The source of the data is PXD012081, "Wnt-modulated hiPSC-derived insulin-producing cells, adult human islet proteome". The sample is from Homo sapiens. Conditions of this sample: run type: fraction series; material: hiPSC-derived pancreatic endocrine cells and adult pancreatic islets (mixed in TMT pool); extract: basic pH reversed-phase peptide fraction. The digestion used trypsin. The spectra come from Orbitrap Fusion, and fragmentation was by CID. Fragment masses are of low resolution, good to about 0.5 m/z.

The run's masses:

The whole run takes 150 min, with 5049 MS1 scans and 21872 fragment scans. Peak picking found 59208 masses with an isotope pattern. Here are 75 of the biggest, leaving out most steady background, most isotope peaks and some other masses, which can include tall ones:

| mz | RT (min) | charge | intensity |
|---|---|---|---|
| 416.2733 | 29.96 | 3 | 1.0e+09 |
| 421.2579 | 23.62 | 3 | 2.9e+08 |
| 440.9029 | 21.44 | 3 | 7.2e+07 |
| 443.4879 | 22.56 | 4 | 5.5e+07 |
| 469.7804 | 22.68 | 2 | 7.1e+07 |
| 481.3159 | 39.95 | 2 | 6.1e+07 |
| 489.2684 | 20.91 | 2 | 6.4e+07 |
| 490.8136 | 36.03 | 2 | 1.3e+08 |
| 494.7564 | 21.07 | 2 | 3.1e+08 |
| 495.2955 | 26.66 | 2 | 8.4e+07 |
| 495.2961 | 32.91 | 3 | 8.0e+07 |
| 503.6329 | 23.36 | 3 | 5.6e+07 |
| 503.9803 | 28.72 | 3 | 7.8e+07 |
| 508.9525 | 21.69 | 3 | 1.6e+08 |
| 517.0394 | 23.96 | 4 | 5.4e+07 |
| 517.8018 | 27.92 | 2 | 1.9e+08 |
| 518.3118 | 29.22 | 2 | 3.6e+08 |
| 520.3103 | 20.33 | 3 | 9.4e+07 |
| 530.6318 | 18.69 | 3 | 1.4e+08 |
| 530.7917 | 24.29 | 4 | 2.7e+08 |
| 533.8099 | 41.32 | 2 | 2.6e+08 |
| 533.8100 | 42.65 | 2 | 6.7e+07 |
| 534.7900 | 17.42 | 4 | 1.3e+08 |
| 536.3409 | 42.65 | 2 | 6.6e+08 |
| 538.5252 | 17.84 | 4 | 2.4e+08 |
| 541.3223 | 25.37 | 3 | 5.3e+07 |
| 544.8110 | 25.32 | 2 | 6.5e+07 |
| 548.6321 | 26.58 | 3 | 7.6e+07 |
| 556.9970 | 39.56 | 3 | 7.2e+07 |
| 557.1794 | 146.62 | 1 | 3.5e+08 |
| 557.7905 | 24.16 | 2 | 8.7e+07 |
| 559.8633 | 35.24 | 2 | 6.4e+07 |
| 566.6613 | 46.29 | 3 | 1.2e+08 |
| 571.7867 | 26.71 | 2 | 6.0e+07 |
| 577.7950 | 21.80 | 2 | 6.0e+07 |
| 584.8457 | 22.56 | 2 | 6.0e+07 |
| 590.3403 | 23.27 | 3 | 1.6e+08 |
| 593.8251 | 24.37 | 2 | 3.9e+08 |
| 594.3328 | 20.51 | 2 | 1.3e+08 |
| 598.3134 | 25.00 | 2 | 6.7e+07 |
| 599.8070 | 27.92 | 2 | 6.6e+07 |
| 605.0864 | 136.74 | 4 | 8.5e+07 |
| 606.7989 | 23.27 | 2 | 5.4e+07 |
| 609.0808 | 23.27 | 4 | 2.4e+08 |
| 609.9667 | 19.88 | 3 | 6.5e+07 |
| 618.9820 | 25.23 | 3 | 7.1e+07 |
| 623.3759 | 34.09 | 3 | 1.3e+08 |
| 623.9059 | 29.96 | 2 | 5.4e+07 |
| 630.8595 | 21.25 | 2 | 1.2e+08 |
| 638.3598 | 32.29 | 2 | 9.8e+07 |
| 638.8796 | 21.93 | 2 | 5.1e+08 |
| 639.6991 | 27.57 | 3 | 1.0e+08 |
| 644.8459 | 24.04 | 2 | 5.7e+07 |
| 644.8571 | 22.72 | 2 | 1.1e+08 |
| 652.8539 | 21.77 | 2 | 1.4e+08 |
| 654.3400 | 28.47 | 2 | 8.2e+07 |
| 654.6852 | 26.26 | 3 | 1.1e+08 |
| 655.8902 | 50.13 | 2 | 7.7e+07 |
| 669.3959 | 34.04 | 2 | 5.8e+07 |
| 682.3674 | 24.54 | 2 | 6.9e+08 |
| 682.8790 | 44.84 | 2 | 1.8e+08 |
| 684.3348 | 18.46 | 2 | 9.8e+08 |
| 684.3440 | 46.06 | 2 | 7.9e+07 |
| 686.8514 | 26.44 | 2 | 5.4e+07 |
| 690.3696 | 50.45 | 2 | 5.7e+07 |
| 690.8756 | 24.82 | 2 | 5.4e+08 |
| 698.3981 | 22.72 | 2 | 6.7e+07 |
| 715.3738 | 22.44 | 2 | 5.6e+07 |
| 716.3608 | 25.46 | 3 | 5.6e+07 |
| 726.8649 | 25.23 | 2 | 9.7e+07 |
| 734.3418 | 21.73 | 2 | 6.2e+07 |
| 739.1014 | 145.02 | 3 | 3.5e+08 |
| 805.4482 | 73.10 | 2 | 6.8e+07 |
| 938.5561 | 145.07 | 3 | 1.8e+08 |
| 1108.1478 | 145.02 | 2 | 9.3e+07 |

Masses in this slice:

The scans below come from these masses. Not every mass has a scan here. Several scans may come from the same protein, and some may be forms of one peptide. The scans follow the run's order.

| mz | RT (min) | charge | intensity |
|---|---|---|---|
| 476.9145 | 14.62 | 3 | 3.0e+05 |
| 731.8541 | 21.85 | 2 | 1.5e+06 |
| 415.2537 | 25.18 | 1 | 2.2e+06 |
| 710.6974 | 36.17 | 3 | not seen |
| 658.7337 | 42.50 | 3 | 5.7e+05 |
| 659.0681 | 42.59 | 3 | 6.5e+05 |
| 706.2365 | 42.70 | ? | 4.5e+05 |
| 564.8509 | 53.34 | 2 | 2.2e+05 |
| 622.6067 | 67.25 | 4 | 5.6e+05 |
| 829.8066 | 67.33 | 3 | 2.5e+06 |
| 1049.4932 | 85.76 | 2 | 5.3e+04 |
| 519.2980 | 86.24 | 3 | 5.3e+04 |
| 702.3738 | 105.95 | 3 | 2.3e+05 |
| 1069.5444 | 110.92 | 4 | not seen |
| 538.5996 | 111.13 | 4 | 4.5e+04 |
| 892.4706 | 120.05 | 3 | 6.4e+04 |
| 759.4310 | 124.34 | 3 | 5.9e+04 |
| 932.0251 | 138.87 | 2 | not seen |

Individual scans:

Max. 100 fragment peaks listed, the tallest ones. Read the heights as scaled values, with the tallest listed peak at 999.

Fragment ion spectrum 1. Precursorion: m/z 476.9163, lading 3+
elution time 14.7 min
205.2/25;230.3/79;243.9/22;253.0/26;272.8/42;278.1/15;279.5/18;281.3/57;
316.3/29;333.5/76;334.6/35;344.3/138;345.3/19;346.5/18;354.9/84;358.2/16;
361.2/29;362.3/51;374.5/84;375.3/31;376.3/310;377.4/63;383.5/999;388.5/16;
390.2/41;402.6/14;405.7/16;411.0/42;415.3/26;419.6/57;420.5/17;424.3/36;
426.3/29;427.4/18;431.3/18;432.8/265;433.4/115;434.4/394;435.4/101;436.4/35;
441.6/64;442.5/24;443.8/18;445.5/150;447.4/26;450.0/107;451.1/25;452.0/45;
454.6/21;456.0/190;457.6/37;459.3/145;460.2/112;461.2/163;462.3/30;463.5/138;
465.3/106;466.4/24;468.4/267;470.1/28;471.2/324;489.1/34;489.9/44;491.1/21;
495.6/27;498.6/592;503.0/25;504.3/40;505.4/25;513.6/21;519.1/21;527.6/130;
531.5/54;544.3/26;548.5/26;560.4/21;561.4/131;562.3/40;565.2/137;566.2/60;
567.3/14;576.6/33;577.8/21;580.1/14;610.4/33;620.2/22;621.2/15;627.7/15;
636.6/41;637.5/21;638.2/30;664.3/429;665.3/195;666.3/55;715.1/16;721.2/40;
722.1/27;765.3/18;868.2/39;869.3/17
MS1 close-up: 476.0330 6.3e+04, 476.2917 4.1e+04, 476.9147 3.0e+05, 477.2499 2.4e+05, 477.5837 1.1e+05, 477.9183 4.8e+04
Assignments: none made
Sequences that fit: unknown

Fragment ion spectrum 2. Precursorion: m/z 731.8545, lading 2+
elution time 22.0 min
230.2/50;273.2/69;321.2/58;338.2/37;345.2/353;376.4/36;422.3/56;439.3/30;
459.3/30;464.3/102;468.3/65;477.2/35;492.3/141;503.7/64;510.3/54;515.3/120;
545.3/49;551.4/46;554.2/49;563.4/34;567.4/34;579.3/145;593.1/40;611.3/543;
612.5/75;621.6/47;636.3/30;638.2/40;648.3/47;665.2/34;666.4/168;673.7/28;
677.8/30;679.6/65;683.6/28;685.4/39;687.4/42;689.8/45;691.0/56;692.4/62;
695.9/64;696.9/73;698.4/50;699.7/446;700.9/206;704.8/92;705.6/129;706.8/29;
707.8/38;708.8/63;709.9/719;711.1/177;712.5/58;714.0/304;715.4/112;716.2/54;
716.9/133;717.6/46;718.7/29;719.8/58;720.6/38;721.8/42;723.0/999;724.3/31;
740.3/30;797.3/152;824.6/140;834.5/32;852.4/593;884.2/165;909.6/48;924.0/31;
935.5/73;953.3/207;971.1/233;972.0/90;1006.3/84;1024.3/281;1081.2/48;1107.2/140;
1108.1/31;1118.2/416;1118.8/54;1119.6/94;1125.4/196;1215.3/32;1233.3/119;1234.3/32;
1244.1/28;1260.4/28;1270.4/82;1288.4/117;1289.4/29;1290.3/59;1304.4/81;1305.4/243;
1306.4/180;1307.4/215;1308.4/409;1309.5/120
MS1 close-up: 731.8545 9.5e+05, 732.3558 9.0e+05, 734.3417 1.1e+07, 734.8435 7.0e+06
Assignments: 338.2 = y2 +YR, 439.3 = y3 +T, 510.3 = y4 +A, 611.3 = y5 +T, 740.3 = y6 +E, 797.3 = y7 +G, 884.2 = y8 +S, 1118.2 = y10 +FS, 345.2 = b1 +(+229.16)-D, 492.3 = b2 +F, 579.3 = b3 +S, 666.4 = b4 +S, 852.4 = b6 +GE, 953.3 = b7 +T, 1024.3 = b8 +A, 1125.4 = b9 +T, 1288.4 = b10 +Y, 648.3 = b4-H2O, 935.5 = b7-H2O, 1006.3 = b8-H2O, 1270.4 = b10-H2O, 464.3 = a2, 638.2 = a4, 723.0 = parent-H2O++, 612.5 = y5 isotope, 1289.4 = b10 isotope
Sequences that fit:
1. (+229.16)-DFSSGETATYR, almost certain
From: Tyrosine-protein phosphatase non-receptor type 13 (PTPN13, Q12923)

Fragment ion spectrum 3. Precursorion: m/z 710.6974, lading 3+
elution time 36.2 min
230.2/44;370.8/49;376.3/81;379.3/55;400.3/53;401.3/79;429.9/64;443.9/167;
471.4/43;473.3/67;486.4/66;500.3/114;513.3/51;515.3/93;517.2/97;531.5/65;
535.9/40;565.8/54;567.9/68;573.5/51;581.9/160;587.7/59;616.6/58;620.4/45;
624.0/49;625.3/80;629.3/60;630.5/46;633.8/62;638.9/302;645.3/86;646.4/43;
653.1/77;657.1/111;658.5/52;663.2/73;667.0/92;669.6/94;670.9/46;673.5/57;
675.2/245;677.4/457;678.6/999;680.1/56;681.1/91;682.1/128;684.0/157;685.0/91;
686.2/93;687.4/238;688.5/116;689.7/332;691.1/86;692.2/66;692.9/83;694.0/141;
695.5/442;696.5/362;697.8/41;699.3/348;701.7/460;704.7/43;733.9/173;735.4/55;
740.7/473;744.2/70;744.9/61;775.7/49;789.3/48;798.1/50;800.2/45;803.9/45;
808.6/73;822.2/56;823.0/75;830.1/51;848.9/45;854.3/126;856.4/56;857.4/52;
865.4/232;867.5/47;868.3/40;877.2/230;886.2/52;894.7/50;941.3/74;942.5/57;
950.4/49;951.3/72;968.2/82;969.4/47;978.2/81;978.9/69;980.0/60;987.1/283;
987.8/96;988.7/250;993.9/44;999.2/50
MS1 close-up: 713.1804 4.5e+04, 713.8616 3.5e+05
Assignments: 401.3 = y3 +PER, 854.3 = y7, 443.9 = b5++, 500.3 = b6++ +L, 581.9 = b7++ +Y, 638.9 = b8++ +N, 865.4 = b12++, 625.3 = y5-H2O, 515.3 = y4 or b2
Sequences that fit:
1. (+229.16)-REIEELYNNPQNPER, almost certain
From: Maltase-glucoamylase (MGAM, O43451)

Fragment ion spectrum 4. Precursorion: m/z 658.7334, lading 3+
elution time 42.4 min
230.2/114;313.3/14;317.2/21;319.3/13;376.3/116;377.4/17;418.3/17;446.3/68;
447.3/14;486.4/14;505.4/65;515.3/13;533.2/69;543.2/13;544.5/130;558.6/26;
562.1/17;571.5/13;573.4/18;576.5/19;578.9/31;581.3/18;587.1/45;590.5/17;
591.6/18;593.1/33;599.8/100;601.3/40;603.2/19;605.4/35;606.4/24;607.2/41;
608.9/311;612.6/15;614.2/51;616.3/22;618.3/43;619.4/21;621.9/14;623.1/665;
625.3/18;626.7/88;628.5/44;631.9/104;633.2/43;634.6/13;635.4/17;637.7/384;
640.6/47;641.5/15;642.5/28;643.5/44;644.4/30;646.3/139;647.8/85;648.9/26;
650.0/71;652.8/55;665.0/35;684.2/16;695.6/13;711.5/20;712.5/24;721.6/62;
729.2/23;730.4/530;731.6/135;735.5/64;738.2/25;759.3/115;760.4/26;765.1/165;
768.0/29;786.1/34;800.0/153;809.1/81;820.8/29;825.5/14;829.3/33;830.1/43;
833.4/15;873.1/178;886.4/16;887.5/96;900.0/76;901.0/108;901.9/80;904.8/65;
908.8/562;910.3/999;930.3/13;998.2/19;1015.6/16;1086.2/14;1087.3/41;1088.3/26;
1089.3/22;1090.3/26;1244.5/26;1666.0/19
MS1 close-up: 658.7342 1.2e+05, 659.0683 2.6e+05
Assignments: 376.3 = y1 +K(+229.16), 730.4 = y4 +PQE, 544.5 = y5++ +K(+229.16), 608.9 = y6++ +Q, 665.0 = y7++ +I, 721.6 = y8++ +L, 765.1 = y9++ +S, 446.3 = b2 +(+229.16)-SE, 533.2 = b3 +S, 646.3 = b4 +L, 759.3 = b5 +I, 887.5 = b6 +Q, 1244.5 = b7 +K(+229.16), 623.1 = b7++, 735.5 = b9++ +PQ, 800.0 = b10++ +E, 616.3 = y3-NH3, 599.8 = y6-H2O++ or y6-NH3++, 652.8 = parent-H2O+++, 377.4 = y1 isotope, 447.3 = b2 isotope, 731.6 = y4 isotope, 760.4 = b5 isotope
Sequences that fit:
1. (+229.16)-SESLIQK(+229.16)PQEK(+229.16), almost certain
From: Tyrosine-protein phosphatase non-receptor type 13 (PTPN13, Q12923)

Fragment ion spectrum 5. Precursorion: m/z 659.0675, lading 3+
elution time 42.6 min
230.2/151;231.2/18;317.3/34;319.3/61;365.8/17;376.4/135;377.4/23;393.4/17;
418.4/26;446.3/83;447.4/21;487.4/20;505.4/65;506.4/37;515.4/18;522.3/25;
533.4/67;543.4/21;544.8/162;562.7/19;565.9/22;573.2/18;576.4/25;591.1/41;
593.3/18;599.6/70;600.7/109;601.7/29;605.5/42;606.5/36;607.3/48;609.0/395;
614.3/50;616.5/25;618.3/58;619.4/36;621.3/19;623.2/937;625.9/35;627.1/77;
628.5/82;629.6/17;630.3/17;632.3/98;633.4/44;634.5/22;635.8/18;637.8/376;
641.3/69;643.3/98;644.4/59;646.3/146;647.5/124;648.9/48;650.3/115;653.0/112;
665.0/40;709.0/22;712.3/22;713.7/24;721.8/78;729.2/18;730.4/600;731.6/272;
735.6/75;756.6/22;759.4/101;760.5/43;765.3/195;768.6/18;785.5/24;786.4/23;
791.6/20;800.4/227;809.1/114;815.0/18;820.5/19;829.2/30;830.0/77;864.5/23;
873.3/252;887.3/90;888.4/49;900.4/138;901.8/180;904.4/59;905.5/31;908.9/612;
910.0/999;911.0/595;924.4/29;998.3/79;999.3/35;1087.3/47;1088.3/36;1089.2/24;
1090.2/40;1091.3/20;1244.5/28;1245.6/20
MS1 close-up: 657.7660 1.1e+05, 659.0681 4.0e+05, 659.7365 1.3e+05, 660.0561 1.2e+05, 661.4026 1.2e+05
Assignments: 376.4 = y1 +K(+229.16), 730.4 = y4 +PQE, 544.8 = y5++ +K(+229.16), 665.0 = y7++ +IQ, 765.3 = y9++ +SL, 446.3 = b2 +(+229.16)-SE, 533.4 = b3 +S, 646.3 = b4 +L, 759.4 = b5 +I, 887.3 = b6 +Q, 623.2 = b7++ +K(+229.16), 735.6 = b9++ +PQ, 800.4 = b10++ +E, 653.0 = parent-H2O+++, 377.4 = y1 isotope, 447.4 = b2 isotope, 760.5 = b5 isotope, 888.4 = b6 isotope
Sequences that fit:
1. (+229.16)-SESLIQK(+229.16)PQEK(+229.16) picked at isotope +1, highly likely
2. (+229.16)-SESLIQ(+0.98)K(+229.16)PQEK(+229.16), less likely
Either deamidation, or the instrument picked a heavier isotope.
From: Tyrosine-protein phosphatase non-receptor type 13 (PTPN13, Q12923)

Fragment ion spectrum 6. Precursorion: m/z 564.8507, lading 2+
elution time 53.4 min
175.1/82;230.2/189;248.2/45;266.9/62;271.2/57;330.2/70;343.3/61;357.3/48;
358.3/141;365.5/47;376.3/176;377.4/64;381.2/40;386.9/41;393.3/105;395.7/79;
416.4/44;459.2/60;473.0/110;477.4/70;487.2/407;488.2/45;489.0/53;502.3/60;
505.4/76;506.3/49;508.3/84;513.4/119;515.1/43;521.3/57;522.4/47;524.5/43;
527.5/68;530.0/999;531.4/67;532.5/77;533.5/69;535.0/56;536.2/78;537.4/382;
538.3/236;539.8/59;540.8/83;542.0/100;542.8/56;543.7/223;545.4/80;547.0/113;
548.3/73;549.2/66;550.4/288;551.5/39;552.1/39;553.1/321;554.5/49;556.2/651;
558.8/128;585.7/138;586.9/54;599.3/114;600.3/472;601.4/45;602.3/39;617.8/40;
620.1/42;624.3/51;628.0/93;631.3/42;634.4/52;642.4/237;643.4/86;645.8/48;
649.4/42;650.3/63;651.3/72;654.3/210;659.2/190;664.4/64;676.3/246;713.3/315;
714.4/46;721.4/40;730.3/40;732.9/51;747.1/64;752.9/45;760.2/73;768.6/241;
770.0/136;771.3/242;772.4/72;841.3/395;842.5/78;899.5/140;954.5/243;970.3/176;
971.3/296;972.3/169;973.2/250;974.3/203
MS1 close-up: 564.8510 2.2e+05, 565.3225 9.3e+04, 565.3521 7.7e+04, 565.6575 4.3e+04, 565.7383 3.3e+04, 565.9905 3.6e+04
Assignments: 175.1 = y1 +R, 642.4 = y5, 771.3 = y6 +E, 358.3 = b1 +(+229.16)-Q, 487.2 = b2 +E, 600.3 = b3 +L, 713.3 = b4 +L, 841.3 = b5 +Q, 954.5 = b6 +L, 330.2 = a1, 459.2 = a2, 556.2 = parent-H2O++, 488.2 = b2 isotope, 601.4 = b3 isotope, 643.4 = y5 isotope, 714.4 = b4 isotope, 772.4 = y6 isotope
Sequences that fit:
1. (+229.16)-QELLQLR, highly likely
From: Cingulin (CGN, Q9P2M7) (or a close relative)

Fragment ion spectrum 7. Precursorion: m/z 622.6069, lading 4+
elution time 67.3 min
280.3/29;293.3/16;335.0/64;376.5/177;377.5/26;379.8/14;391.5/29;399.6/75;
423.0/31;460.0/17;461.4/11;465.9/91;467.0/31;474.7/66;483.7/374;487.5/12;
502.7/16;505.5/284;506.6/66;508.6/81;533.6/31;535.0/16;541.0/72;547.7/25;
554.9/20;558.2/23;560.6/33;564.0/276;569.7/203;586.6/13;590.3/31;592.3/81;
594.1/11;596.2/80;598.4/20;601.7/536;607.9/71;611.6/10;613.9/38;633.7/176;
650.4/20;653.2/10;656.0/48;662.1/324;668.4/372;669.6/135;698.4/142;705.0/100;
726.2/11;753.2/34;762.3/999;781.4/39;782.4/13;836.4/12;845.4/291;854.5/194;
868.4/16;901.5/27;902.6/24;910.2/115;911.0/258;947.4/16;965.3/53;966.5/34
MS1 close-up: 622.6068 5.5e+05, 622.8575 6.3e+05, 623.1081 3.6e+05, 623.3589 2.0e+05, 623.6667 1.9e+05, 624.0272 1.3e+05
Assignments: 376.5 = y1 +K(+229.16), 505.5 = y2 +E, 668.4 = y3 +Y, 335.0 = y3++, 781.4 = y4 +L, 391.5 = y4++, 483.7 = y6++ +PS, 547.7 = y7++ +Q, 399.6 = b3++ +(+229.16)-K(+229.16)PL, 533.6 = b6++ +PGN, 633.7 = b8++ +AE, 762.3 = b10++ +EQ, 854.5 = b12++ +PS, 911.0 = b13++ +L, 377.5 = y1 isotope, 506.6 = y2 isotope, 782.4 = y4 isotope
Sequences that fit:
1. (+229.16)-K(+229.16)PLPGNAEEQPSLYEK(+229.16), almost certain
From: Novel acetylcholine receptor chaperone (TMEM35A, Q53FP2)

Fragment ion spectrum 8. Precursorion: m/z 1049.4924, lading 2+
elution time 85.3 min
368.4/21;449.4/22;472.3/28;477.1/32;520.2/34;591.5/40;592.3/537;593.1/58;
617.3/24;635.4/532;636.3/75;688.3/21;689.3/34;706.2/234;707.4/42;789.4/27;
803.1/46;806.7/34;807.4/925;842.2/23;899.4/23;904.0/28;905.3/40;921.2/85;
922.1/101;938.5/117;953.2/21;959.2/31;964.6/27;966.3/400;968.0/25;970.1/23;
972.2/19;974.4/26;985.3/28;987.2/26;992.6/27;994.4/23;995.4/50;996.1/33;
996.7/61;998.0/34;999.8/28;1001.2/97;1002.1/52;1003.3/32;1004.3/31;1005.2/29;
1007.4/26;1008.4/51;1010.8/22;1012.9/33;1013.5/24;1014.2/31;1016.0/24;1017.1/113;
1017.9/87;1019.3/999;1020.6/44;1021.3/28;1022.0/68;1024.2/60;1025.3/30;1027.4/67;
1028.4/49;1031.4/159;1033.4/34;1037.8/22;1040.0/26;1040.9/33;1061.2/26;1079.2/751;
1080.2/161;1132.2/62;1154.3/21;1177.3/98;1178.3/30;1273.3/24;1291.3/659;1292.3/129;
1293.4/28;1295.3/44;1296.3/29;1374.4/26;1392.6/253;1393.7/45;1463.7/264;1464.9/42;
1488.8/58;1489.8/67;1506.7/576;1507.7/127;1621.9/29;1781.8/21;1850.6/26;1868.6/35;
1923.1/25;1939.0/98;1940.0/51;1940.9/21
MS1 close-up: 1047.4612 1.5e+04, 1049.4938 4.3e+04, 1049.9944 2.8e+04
Assignments: 472.3 = y4, 635.4 = y5 +Y, 807.4 = y7 +GD, 922.1 = y8 +N(+0.98), 1019.3 = y9 +P, 1392.6 = y12 +PYI, 1506.7 = y13 +N, 1781.8 = y15 +C(+57.02)D, 477.1 = b2 +(+229.16)-SC(+57.02), 592.3 = b3 +D, 706.2 = b4 +N, 803.1 = b5 +P, 966.3 = b6 +Y, 1079.2 = b7 +I, 1291.3 = b9 +PN(+0.98), 1463.7 = b11 +GD, 617.3 = y5-H2O, 905.3 = y8-NH3, 688.3 = b4-H2O, 689.3 = b4-NH3, 938.5 = a6, 593.1 = b3 isotope, 636.3 = y5 isotope, 1080.2 = b7 isotope, 1292.3 = b9 isotope, 1393.7 = y12 isotope, 1507.7 = y13 isotope
Sequences that fit:
1. (+229.16)-SC(+57.02)DNPYIPN(+0.98)GDYSPLR, almost certain
From: Complement factor H (CFH, P08603)

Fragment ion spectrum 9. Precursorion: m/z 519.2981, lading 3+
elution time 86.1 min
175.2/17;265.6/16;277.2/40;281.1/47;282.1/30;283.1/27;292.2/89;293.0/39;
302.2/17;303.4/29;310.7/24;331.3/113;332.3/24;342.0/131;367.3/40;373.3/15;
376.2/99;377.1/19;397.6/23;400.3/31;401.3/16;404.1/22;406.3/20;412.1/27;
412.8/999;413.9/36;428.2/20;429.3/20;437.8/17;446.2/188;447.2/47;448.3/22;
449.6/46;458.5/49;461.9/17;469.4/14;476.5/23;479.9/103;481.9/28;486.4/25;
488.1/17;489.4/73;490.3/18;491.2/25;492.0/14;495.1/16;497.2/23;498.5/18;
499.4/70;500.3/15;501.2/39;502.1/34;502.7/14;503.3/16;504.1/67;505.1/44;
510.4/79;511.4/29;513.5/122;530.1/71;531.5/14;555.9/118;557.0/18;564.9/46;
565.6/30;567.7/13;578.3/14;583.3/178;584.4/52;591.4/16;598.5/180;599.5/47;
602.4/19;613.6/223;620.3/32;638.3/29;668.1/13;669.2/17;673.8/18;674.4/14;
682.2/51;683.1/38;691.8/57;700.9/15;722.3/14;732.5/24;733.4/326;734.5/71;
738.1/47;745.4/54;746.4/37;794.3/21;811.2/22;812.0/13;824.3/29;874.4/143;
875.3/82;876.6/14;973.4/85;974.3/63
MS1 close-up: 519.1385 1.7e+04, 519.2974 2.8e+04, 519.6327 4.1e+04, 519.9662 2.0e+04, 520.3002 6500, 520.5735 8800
Assignments: 331.3 = y3 +GVR, 446.2 = y4 +N(+0.98), 583.3 = y5 +H, 292.2 = y5++, 342.0 = y6++ +V, 406.3 = y7++ +E, 479.9 = y8++ +F, 499.4 = b3 +(+229.16)-GVL, 598.5 = b4 +V, 745.4 = b5 +F, 874.4 = b6 +E, 973.4 = b7 +V, 555.9 = b8++ +H, 613.6 = b9++ +N(+0.98), 513.5 = parent-H2O+++, 447.2 = y4 isotope, 500.3 = b3 isotope, 584.4 = y5 isotope, 599.5 = b4 isotope, 875.3 = b6 isotope, 974.3 = b7 isotope
Sequences that fit:
1. (+229.16)-GVLVFEVHN(+0.98)GVR, almost certain
From: Tyrosine-protein phosphatase non-receptor type 13 (PTPN13, Q12923)

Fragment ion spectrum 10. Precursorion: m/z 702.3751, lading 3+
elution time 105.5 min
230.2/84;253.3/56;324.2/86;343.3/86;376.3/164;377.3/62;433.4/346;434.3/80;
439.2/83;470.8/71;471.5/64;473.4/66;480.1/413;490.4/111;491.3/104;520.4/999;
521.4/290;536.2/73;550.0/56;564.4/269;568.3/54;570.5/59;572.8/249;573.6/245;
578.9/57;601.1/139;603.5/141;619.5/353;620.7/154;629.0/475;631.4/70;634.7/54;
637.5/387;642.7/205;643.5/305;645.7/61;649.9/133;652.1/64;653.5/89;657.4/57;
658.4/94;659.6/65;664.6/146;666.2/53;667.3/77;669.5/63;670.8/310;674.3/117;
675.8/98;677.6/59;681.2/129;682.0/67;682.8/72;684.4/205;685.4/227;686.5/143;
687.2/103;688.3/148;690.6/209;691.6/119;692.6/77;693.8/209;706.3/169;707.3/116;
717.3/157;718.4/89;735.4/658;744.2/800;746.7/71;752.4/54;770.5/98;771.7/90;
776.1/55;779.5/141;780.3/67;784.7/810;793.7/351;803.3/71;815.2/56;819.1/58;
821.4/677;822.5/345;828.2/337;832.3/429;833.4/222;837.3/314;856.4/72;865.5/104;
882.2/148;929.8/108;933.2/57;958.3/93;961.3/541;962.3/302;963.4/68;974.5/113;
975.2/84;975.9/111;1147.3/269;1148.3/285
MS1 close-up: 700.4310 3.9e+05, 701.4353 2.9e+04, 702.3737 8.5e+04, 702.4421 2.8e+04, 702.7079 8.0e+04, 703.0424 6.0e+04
Assignments: 376.3 = y1 +K(+229.16), 433.4 = y2 +G, 520.4 = y3 +S, 619.5 = y4 +V, 706.3 = y5 +S, 821.4 = y6 +D, 958.3 = y7 +H, 480.1 = y7++, 572.8 = y8++ +W, 637.5 = y9++ +E, 882.2 = y13++, 343.3 = b1 +(+229.16)-I, 490.4 = b2 +F, 603.5 = b3 +I, 717.3 = b4 +N, 832.3 = b5 +N(+0.98), 961.3 = b6 +E, 642.7 = b8++ +WH, 744.2 = b10++ +DS, 793.7 = b11++ +V, 837.3 = b12++ +S, 865.5 = b13++ +G, 688.3 = y5-H2O, 803.3 = y6-H2O, 434.3 = y2 isotope, 521.4 = y3 isotope, 620.7 = y4 isotope, 718.4 = b4 isotope, 822.5 = y6 isotope, 833.4 = b5 isotope, 962.3 = b6 isotope
Sequences that fit:
1. (+229.16)-IFINN(+0.98)EWHDSVSGK(+229.16), highly likely
2. (+229.16)-IFIN(+0.98)NEWHDSVSGK(+229.16), less likely
These differ only in where the modification sits.
From: Aldehyde dehydrogenase 1A1 (ALDH1A1, P00352)

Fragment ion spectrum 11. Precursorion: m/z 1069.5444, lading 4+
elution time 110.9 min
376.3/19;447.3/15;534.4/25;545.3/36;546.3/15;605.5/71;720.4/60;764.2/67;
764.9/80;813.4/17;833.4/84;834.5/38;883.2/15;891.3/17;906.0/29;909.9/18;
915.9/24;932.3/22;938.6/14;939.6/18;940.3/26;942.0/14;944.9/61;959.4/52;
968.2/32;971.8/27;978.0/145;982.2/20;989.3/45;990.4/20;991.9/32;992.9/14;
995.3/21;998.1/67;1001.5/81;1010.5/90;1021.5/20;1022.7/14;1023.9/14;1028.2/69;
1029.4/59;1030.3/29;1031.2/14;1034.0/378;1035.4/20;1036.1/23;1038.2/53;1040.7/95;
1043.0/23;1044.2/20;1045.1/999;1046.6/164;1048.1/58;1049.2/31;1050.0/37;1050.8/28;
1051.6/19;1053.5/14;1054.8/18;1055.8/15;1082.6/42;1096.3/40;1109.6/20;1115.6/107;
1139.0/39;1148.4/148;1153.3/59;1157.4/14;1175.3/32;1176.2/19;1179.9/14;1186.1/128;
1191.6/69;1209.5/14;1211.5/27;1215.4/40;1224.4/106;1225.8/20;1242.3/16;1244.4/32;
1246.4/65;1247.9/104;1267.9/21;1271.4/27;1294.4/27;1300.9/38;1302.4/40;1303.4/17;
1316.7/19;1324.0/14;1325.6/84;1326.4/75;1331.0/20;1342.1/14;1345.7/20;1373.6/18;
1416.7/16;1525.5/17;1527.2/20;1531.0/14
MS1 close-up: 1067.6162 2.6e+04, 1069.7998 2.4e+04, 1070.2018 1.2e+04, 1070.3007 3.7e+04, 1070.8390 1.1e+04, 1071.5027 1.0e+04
Assignments: 534.4 = y3 +SAK(+229.16), 605.5 = y4 +A, 720.4 = y5 +D, 833.4 = y6 +L, 1046.6 = y9 +GGV, 1325.6 = y25++, 545.3 = b3 +(+229.16)-SLD, 1010.5 = b28+++, 1186.1 = b34+++, 1224.4 = b35+++ +D, 1247.9 = b36+++ +A, 764.9 = b14-H3PO4++, 978.0 = b28-H3PO4+++ or b27+++, 1001.5 = a9 or b29-H3PO4+++, 1148.4 = b33+++ or y32-H2O+++, 1045.1 = parent-H3PO4++++, 546.3 = b3 isotope, 834.5 = y6 isotope
Sequences that fit:
1. (+229.16)-SLDGAAAVDSADRS(+79.97)PRPTSAPAITQGQVAEGGVLDASAK(+229.16), more likely than not
2. (+229.16)-SLDGAAAVDS(+79.97)ADRSPRPTSAPAITQGQVAEGGVLDASAK(+229.16), less likely
3. (+229.16)-SLDGAAAVDSADRSPRPTS(+79.97)APAITQGQVAEGGVLDASAK(+229.16), less likely
These differ only in where the modification sits.
From: Protein 4.1 (EPB41, P11171)

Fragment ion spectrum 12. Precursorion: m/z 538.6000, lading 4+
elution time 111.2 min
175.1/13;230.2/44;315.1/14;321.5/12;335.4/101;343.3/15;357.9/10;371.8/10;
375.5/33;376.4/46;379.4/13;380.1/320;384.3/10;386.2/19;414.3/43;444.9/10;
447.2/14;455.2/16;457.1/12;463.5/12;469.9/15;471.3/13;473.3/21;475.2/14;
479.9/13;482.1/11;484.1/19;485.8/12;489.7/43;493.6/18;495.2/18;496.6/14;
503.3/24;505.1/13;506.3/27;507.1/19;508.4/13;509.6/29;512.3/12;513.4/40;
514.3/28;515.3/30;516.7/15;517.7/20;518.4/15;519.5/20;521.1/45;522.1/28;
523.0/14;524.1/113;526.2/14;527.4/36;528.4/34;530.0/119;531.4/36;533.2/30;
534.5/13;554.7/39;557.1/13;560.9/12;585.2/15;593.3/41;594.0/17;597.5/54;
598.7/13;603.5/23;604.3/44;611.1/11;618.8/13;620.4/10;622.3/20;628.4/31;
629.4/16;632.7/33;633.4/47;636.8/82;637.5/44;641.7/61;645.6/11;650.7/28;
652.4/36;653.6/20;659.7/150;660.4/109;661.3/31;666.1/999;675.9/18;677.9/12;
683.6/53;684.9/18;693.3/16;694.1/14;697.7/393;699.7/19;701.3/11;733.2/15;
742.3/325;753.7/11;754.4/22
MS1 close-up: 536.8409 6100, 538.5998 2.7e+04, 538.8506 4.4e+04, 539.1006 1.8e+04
Assignments: 380.1 = y4++, 636.8 = y9++, 742.3 = y11++ +PL, 414.3 = b2 +(+229.16)-LA, 513.4 = b3 +V, 335.4 = b4++ +R, 697.7 = b11++, 659.7 = b14+++ +ILK(+229.16)
Sequences that fit:
1. (+229.16)-LAVRPLSVQAEILK(+229.16)R, almost certain
From: Tyrosine-protein phosphatase non-receptor type 13 (PTPN13, Q12923)

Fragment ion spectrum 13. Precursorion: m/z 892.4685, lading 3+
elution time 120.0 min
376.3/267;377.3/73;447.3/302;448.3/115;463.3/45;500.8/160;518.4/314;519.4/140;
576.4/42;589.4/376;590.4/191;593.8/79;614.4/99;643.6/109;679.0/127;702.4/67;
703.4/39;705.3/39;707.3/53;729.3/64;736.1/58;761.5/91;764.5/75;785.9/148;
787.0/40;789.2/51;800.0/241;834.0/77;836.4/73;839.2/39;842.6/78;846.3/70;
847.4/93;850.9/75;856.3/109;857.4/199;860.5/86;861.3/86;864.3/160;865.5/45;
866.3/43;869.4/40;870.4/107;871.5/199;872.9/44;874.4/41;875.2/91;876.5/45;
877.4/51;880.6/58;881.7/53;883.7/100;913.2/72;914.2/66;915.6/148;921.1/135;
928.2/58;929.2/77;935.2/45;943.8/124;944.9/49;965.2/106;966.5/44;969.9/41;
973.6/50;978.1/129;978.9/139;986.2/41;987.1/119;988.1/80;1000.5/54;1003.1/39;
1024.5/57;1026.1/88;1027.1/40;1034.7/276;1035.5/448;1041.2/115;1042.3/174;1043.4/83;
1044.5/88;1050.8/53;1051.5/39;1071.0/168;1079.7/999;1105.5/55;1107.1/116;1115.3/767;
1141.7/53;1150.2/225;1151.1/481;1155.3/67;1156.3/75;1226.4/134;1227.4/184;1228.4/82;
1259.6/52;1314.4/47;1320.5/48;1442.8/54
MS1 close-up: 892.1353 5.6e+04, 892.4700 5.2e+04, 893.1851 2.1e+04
Assignments: 376.3 = y1 +K(+229.16), 447.3 = y2 +A, 518.4 = y3 +A, 589.4 = y4 +A, 874.4 = y15++, 857.4 = b5, 1442.8 = b11, 915.6 = b14++ +EEE, 943.8 = b15++ +G, 1079.7 = b18++ +SLA, 1115.3 = b19++ +A, 377.3 = y1 isotope, 448.3 = y2 isotope, 519.4 = y3 isotope, 590.4 = y4 isotope
Sequences that fit:
1. (+229.16)-QQLEEALN(+0.98)ASQEEEGSLAAAK(+229.16), more likely than not
2. (+229.16)-Q(+0.98)QLEEALNASQEEEGSLAAAK(+229.16), less likely
3. (+229.16)-QQ(+0.98)LEEALNASQEEEGSLAAAK(+229.16), less likely
These differ only in where the modification sits.
From: Cingulin (CGN, Q9P2M7)

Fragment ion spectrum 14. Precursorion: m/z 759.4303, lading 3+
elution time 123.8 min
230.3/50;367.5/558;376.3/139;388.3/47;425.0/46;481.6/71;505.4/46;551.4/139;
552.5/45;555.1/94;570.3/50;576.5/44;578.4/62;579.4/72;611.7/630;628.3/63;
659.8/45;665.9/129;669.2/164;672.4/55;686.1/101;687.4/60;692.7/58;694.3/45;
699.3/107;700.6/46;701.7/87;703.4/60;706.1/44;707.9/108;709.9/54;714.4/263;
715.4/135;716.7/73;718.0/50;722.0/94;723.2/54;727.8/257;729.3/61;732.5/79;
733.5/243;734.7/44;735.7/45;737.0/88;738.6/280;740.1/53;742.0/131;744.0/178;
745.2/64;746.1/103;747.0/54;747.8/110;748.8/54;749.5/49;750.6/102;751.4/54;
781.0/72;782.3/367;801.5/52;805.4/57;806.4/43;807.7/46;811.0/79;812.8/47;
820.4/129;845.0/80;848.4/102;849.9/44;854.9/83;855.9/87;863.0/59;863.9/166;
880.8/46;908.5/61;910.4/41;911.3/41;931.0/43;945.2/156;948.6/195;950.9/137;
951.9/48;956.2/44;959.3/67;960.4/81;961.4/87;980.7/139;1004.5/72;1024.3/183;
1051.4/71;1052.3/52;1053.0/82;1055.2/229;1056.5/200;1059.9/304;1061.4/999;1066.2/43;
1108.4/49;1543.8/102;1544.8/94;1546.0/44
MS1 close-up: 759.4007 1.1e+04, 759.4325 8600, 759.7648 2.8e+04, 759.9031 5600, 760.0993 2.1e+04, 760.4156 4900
Assignments: 376.3 = y1 +K(+229.16), 733.5 = y2 +K(+229.16), 367.5 = y2++, 555.1 = y5++ +FID, 611.7 = y6++ +L, 669.2 = y7++ +D, 782.3 = y9++ +PE, 863.9 = y10++ +Y, 945.2 = y11++ +Y, 980.7 = y12++ +A, 388.3 = b2 +(+229.16)-SA, 551.4 = b3 +Y, 714.4 = b4 +Y, 1543.8 = b11, 950.9 = b12++ +K(+229.16), 552.5 = b3 isotope, 715.4 = b4 isotope, 734.7 = y2 isotope, 1544.8 = b11 isotope
Sequences that fit:
1. (+229.16)-SAYYPEDLFIDK(+229.16)K(+229.16), almost certain
From: Glypican-3 (GPC3, P51654)

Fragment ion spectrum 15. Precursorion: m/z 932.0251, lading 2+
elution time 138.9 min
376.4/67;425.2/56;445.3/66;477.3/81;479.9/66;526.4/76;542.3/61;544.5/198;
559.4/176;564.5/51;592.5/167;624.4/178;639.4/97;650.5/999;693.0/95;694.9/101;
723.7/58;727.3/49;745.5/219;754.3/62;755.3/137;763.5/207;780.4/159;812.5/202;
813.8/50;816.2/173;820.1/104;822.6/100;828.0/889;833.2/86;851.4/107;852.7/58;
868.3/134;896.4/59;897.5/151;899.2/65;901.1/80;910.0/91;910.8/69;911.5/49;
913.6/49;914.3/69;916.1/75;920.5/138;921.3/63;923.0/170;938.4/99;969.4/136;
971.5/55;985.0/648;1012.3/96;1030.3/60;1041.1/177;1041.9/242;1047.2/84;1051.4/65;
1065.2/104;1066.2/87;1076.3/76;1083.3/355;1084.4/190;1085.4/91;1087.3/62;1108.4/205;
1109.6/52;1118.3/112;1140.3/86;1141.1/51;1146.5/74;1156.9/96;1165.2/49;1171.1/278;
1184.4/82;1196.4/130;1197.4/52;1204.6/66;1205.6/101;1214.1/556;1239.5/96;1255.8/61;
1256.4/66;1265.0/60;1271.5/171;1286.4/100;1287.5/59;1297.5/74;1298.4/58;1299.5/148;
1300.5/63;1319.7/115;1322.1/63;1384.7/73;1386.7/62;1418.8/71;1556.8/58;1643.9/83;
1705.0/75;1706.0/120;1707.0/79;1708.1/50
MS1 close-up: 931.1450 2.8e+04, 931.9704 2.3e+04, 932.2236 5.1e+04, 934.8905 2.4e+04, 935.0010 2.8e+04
Assignments: 477.3 = y2 +TK(+229.16), 624.4 = y3 +F, 780.4 = y5 +GV, 851.4 = y6 +A, 938.4 = y7 +S, 1051.4 = y8 +L, 526.4 = y8++, 1108.4 = y9 +G, 1271.5 = y10 +Y, 1418.8 = y11 +F, 445.3 = b2 +(+229.16)-NT, 592.5 = b3 +F, 755.3 = b4 +Y, 812.5 = b5 +G, 1012.3 = b7 +LS, 1083.3 = b8 +A, 1239.5 = b10 +GV, 1386.7 = b11 +F, 920.5 = y7-H2O, 727.3 = a4, 923.0 = parent-H2O++, 921.3 = y7-H2O isotope, 1084.4 = b8 isotope, 1109.6 = y9 isotope
Sequences that fit:
1. (+229.16)-NTFYGLSAGVFTK(+229.16), almost certain
From: Aldehyde dehydrogenase 1A1 (ALDH1A1, P00352)

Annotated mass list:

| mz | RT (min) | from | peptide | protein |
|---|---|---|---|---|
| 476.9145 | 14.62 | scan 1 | not assigned | - |
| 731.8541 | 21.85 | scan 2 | (+229.16)-DFSSGETATYR | PTPN13 |
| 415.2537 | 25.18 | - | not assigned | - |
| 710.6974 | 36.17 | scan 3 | (+229.16)-REIEELYNNPQNPER | MGAM |
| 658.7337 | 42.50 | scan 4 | (+229.16)-SESLIQK(+229.16)PQEK(+229.16) | PTPN13 |
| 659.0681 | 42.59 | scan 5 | (+229.16)-SESLIQK(+229.16)PQEK(+229.16) picked at isotope +1 | PTPN13 |
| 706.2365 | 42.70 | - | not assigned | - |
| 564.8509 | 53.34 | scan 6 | (+229.16)-QELLQLR | CGN (or a close relative) |
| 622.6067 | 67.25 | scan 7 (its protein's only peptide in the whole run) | (+229.16)-K(+229.16)PLPGNAEEQPSLYEK(+229.16) | TMEM35A (rests on one peptide) |
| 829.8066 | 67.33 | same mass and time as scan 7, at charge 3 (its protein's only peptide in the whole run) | (+229.16)-K(+229.16)PLPGNAEEQPSLYEK(+229.16) | TMEM35A (rests on one peptide) |
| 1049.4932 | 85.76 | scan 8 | (+229.16)-SC(+57.02)DNPYIPN(+0.98)GDYSPLR | CFH |
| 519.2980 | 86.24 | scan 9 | (+229.16)-GVLVFEVHN(+0.98)GVR | PTPN13 |
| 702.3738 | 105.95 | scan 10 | (+229.16)-IFINN(+0.98)EWHDSVSGK(+229.16) (site uncertain) | ALDH1A1 |
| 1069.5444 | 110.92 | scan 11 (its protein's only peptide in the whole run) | (+229.16)-SLDGAAAVDSADRS(+79.97)PRPTSAPAITQGQVAEGGVLDASAK(+229.16) (site uncertain) | EPB41 (rests on one peptide) |
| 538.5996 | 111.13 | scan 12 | (+229.16)-LAVRPLSVQAEILK(+229.16)R | PTPN13 |
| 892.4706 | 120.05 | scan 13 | (+229.16)-QQLEEALN(+0.98)ASQEEEGSLAAAK(+229.16) (site uncertain) | CGN |
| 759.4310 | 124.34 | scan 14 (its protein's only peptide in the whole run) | (+229.16)-SAYYPEDLFIDK(+229.16)K(+229.16) | GPC3 (rests on one peptide) |
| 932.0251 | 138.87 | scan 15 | (+229.16)-NTFYGLSAGVFTK(+229.16) | ALDH1A1 |

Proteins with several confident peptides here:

- Scans 2, 4, 5, 9 and 12: 4 peptides of Tyrosine-protein phosphatase non-receptor type 13 (PTPN13, Q12923). These scans cover residues 312-322, 801-812, 920-934 and 2132-2142 of its 2485 residues.
- Scans 6 and 13: 2 peptides of Cingulin (CGN, Q9P2M7). These scans cover residues 587-593 and 775-795 of its 1203 residues. 1 of the peptides could also come from a close relative.
- Scans 10 and 15: 2 peptides of Aldehyde dehydrogenase 1A1 (ALDH1A1, P00352). These scans cover residues 23-36 and 423-435 of its 501 residues.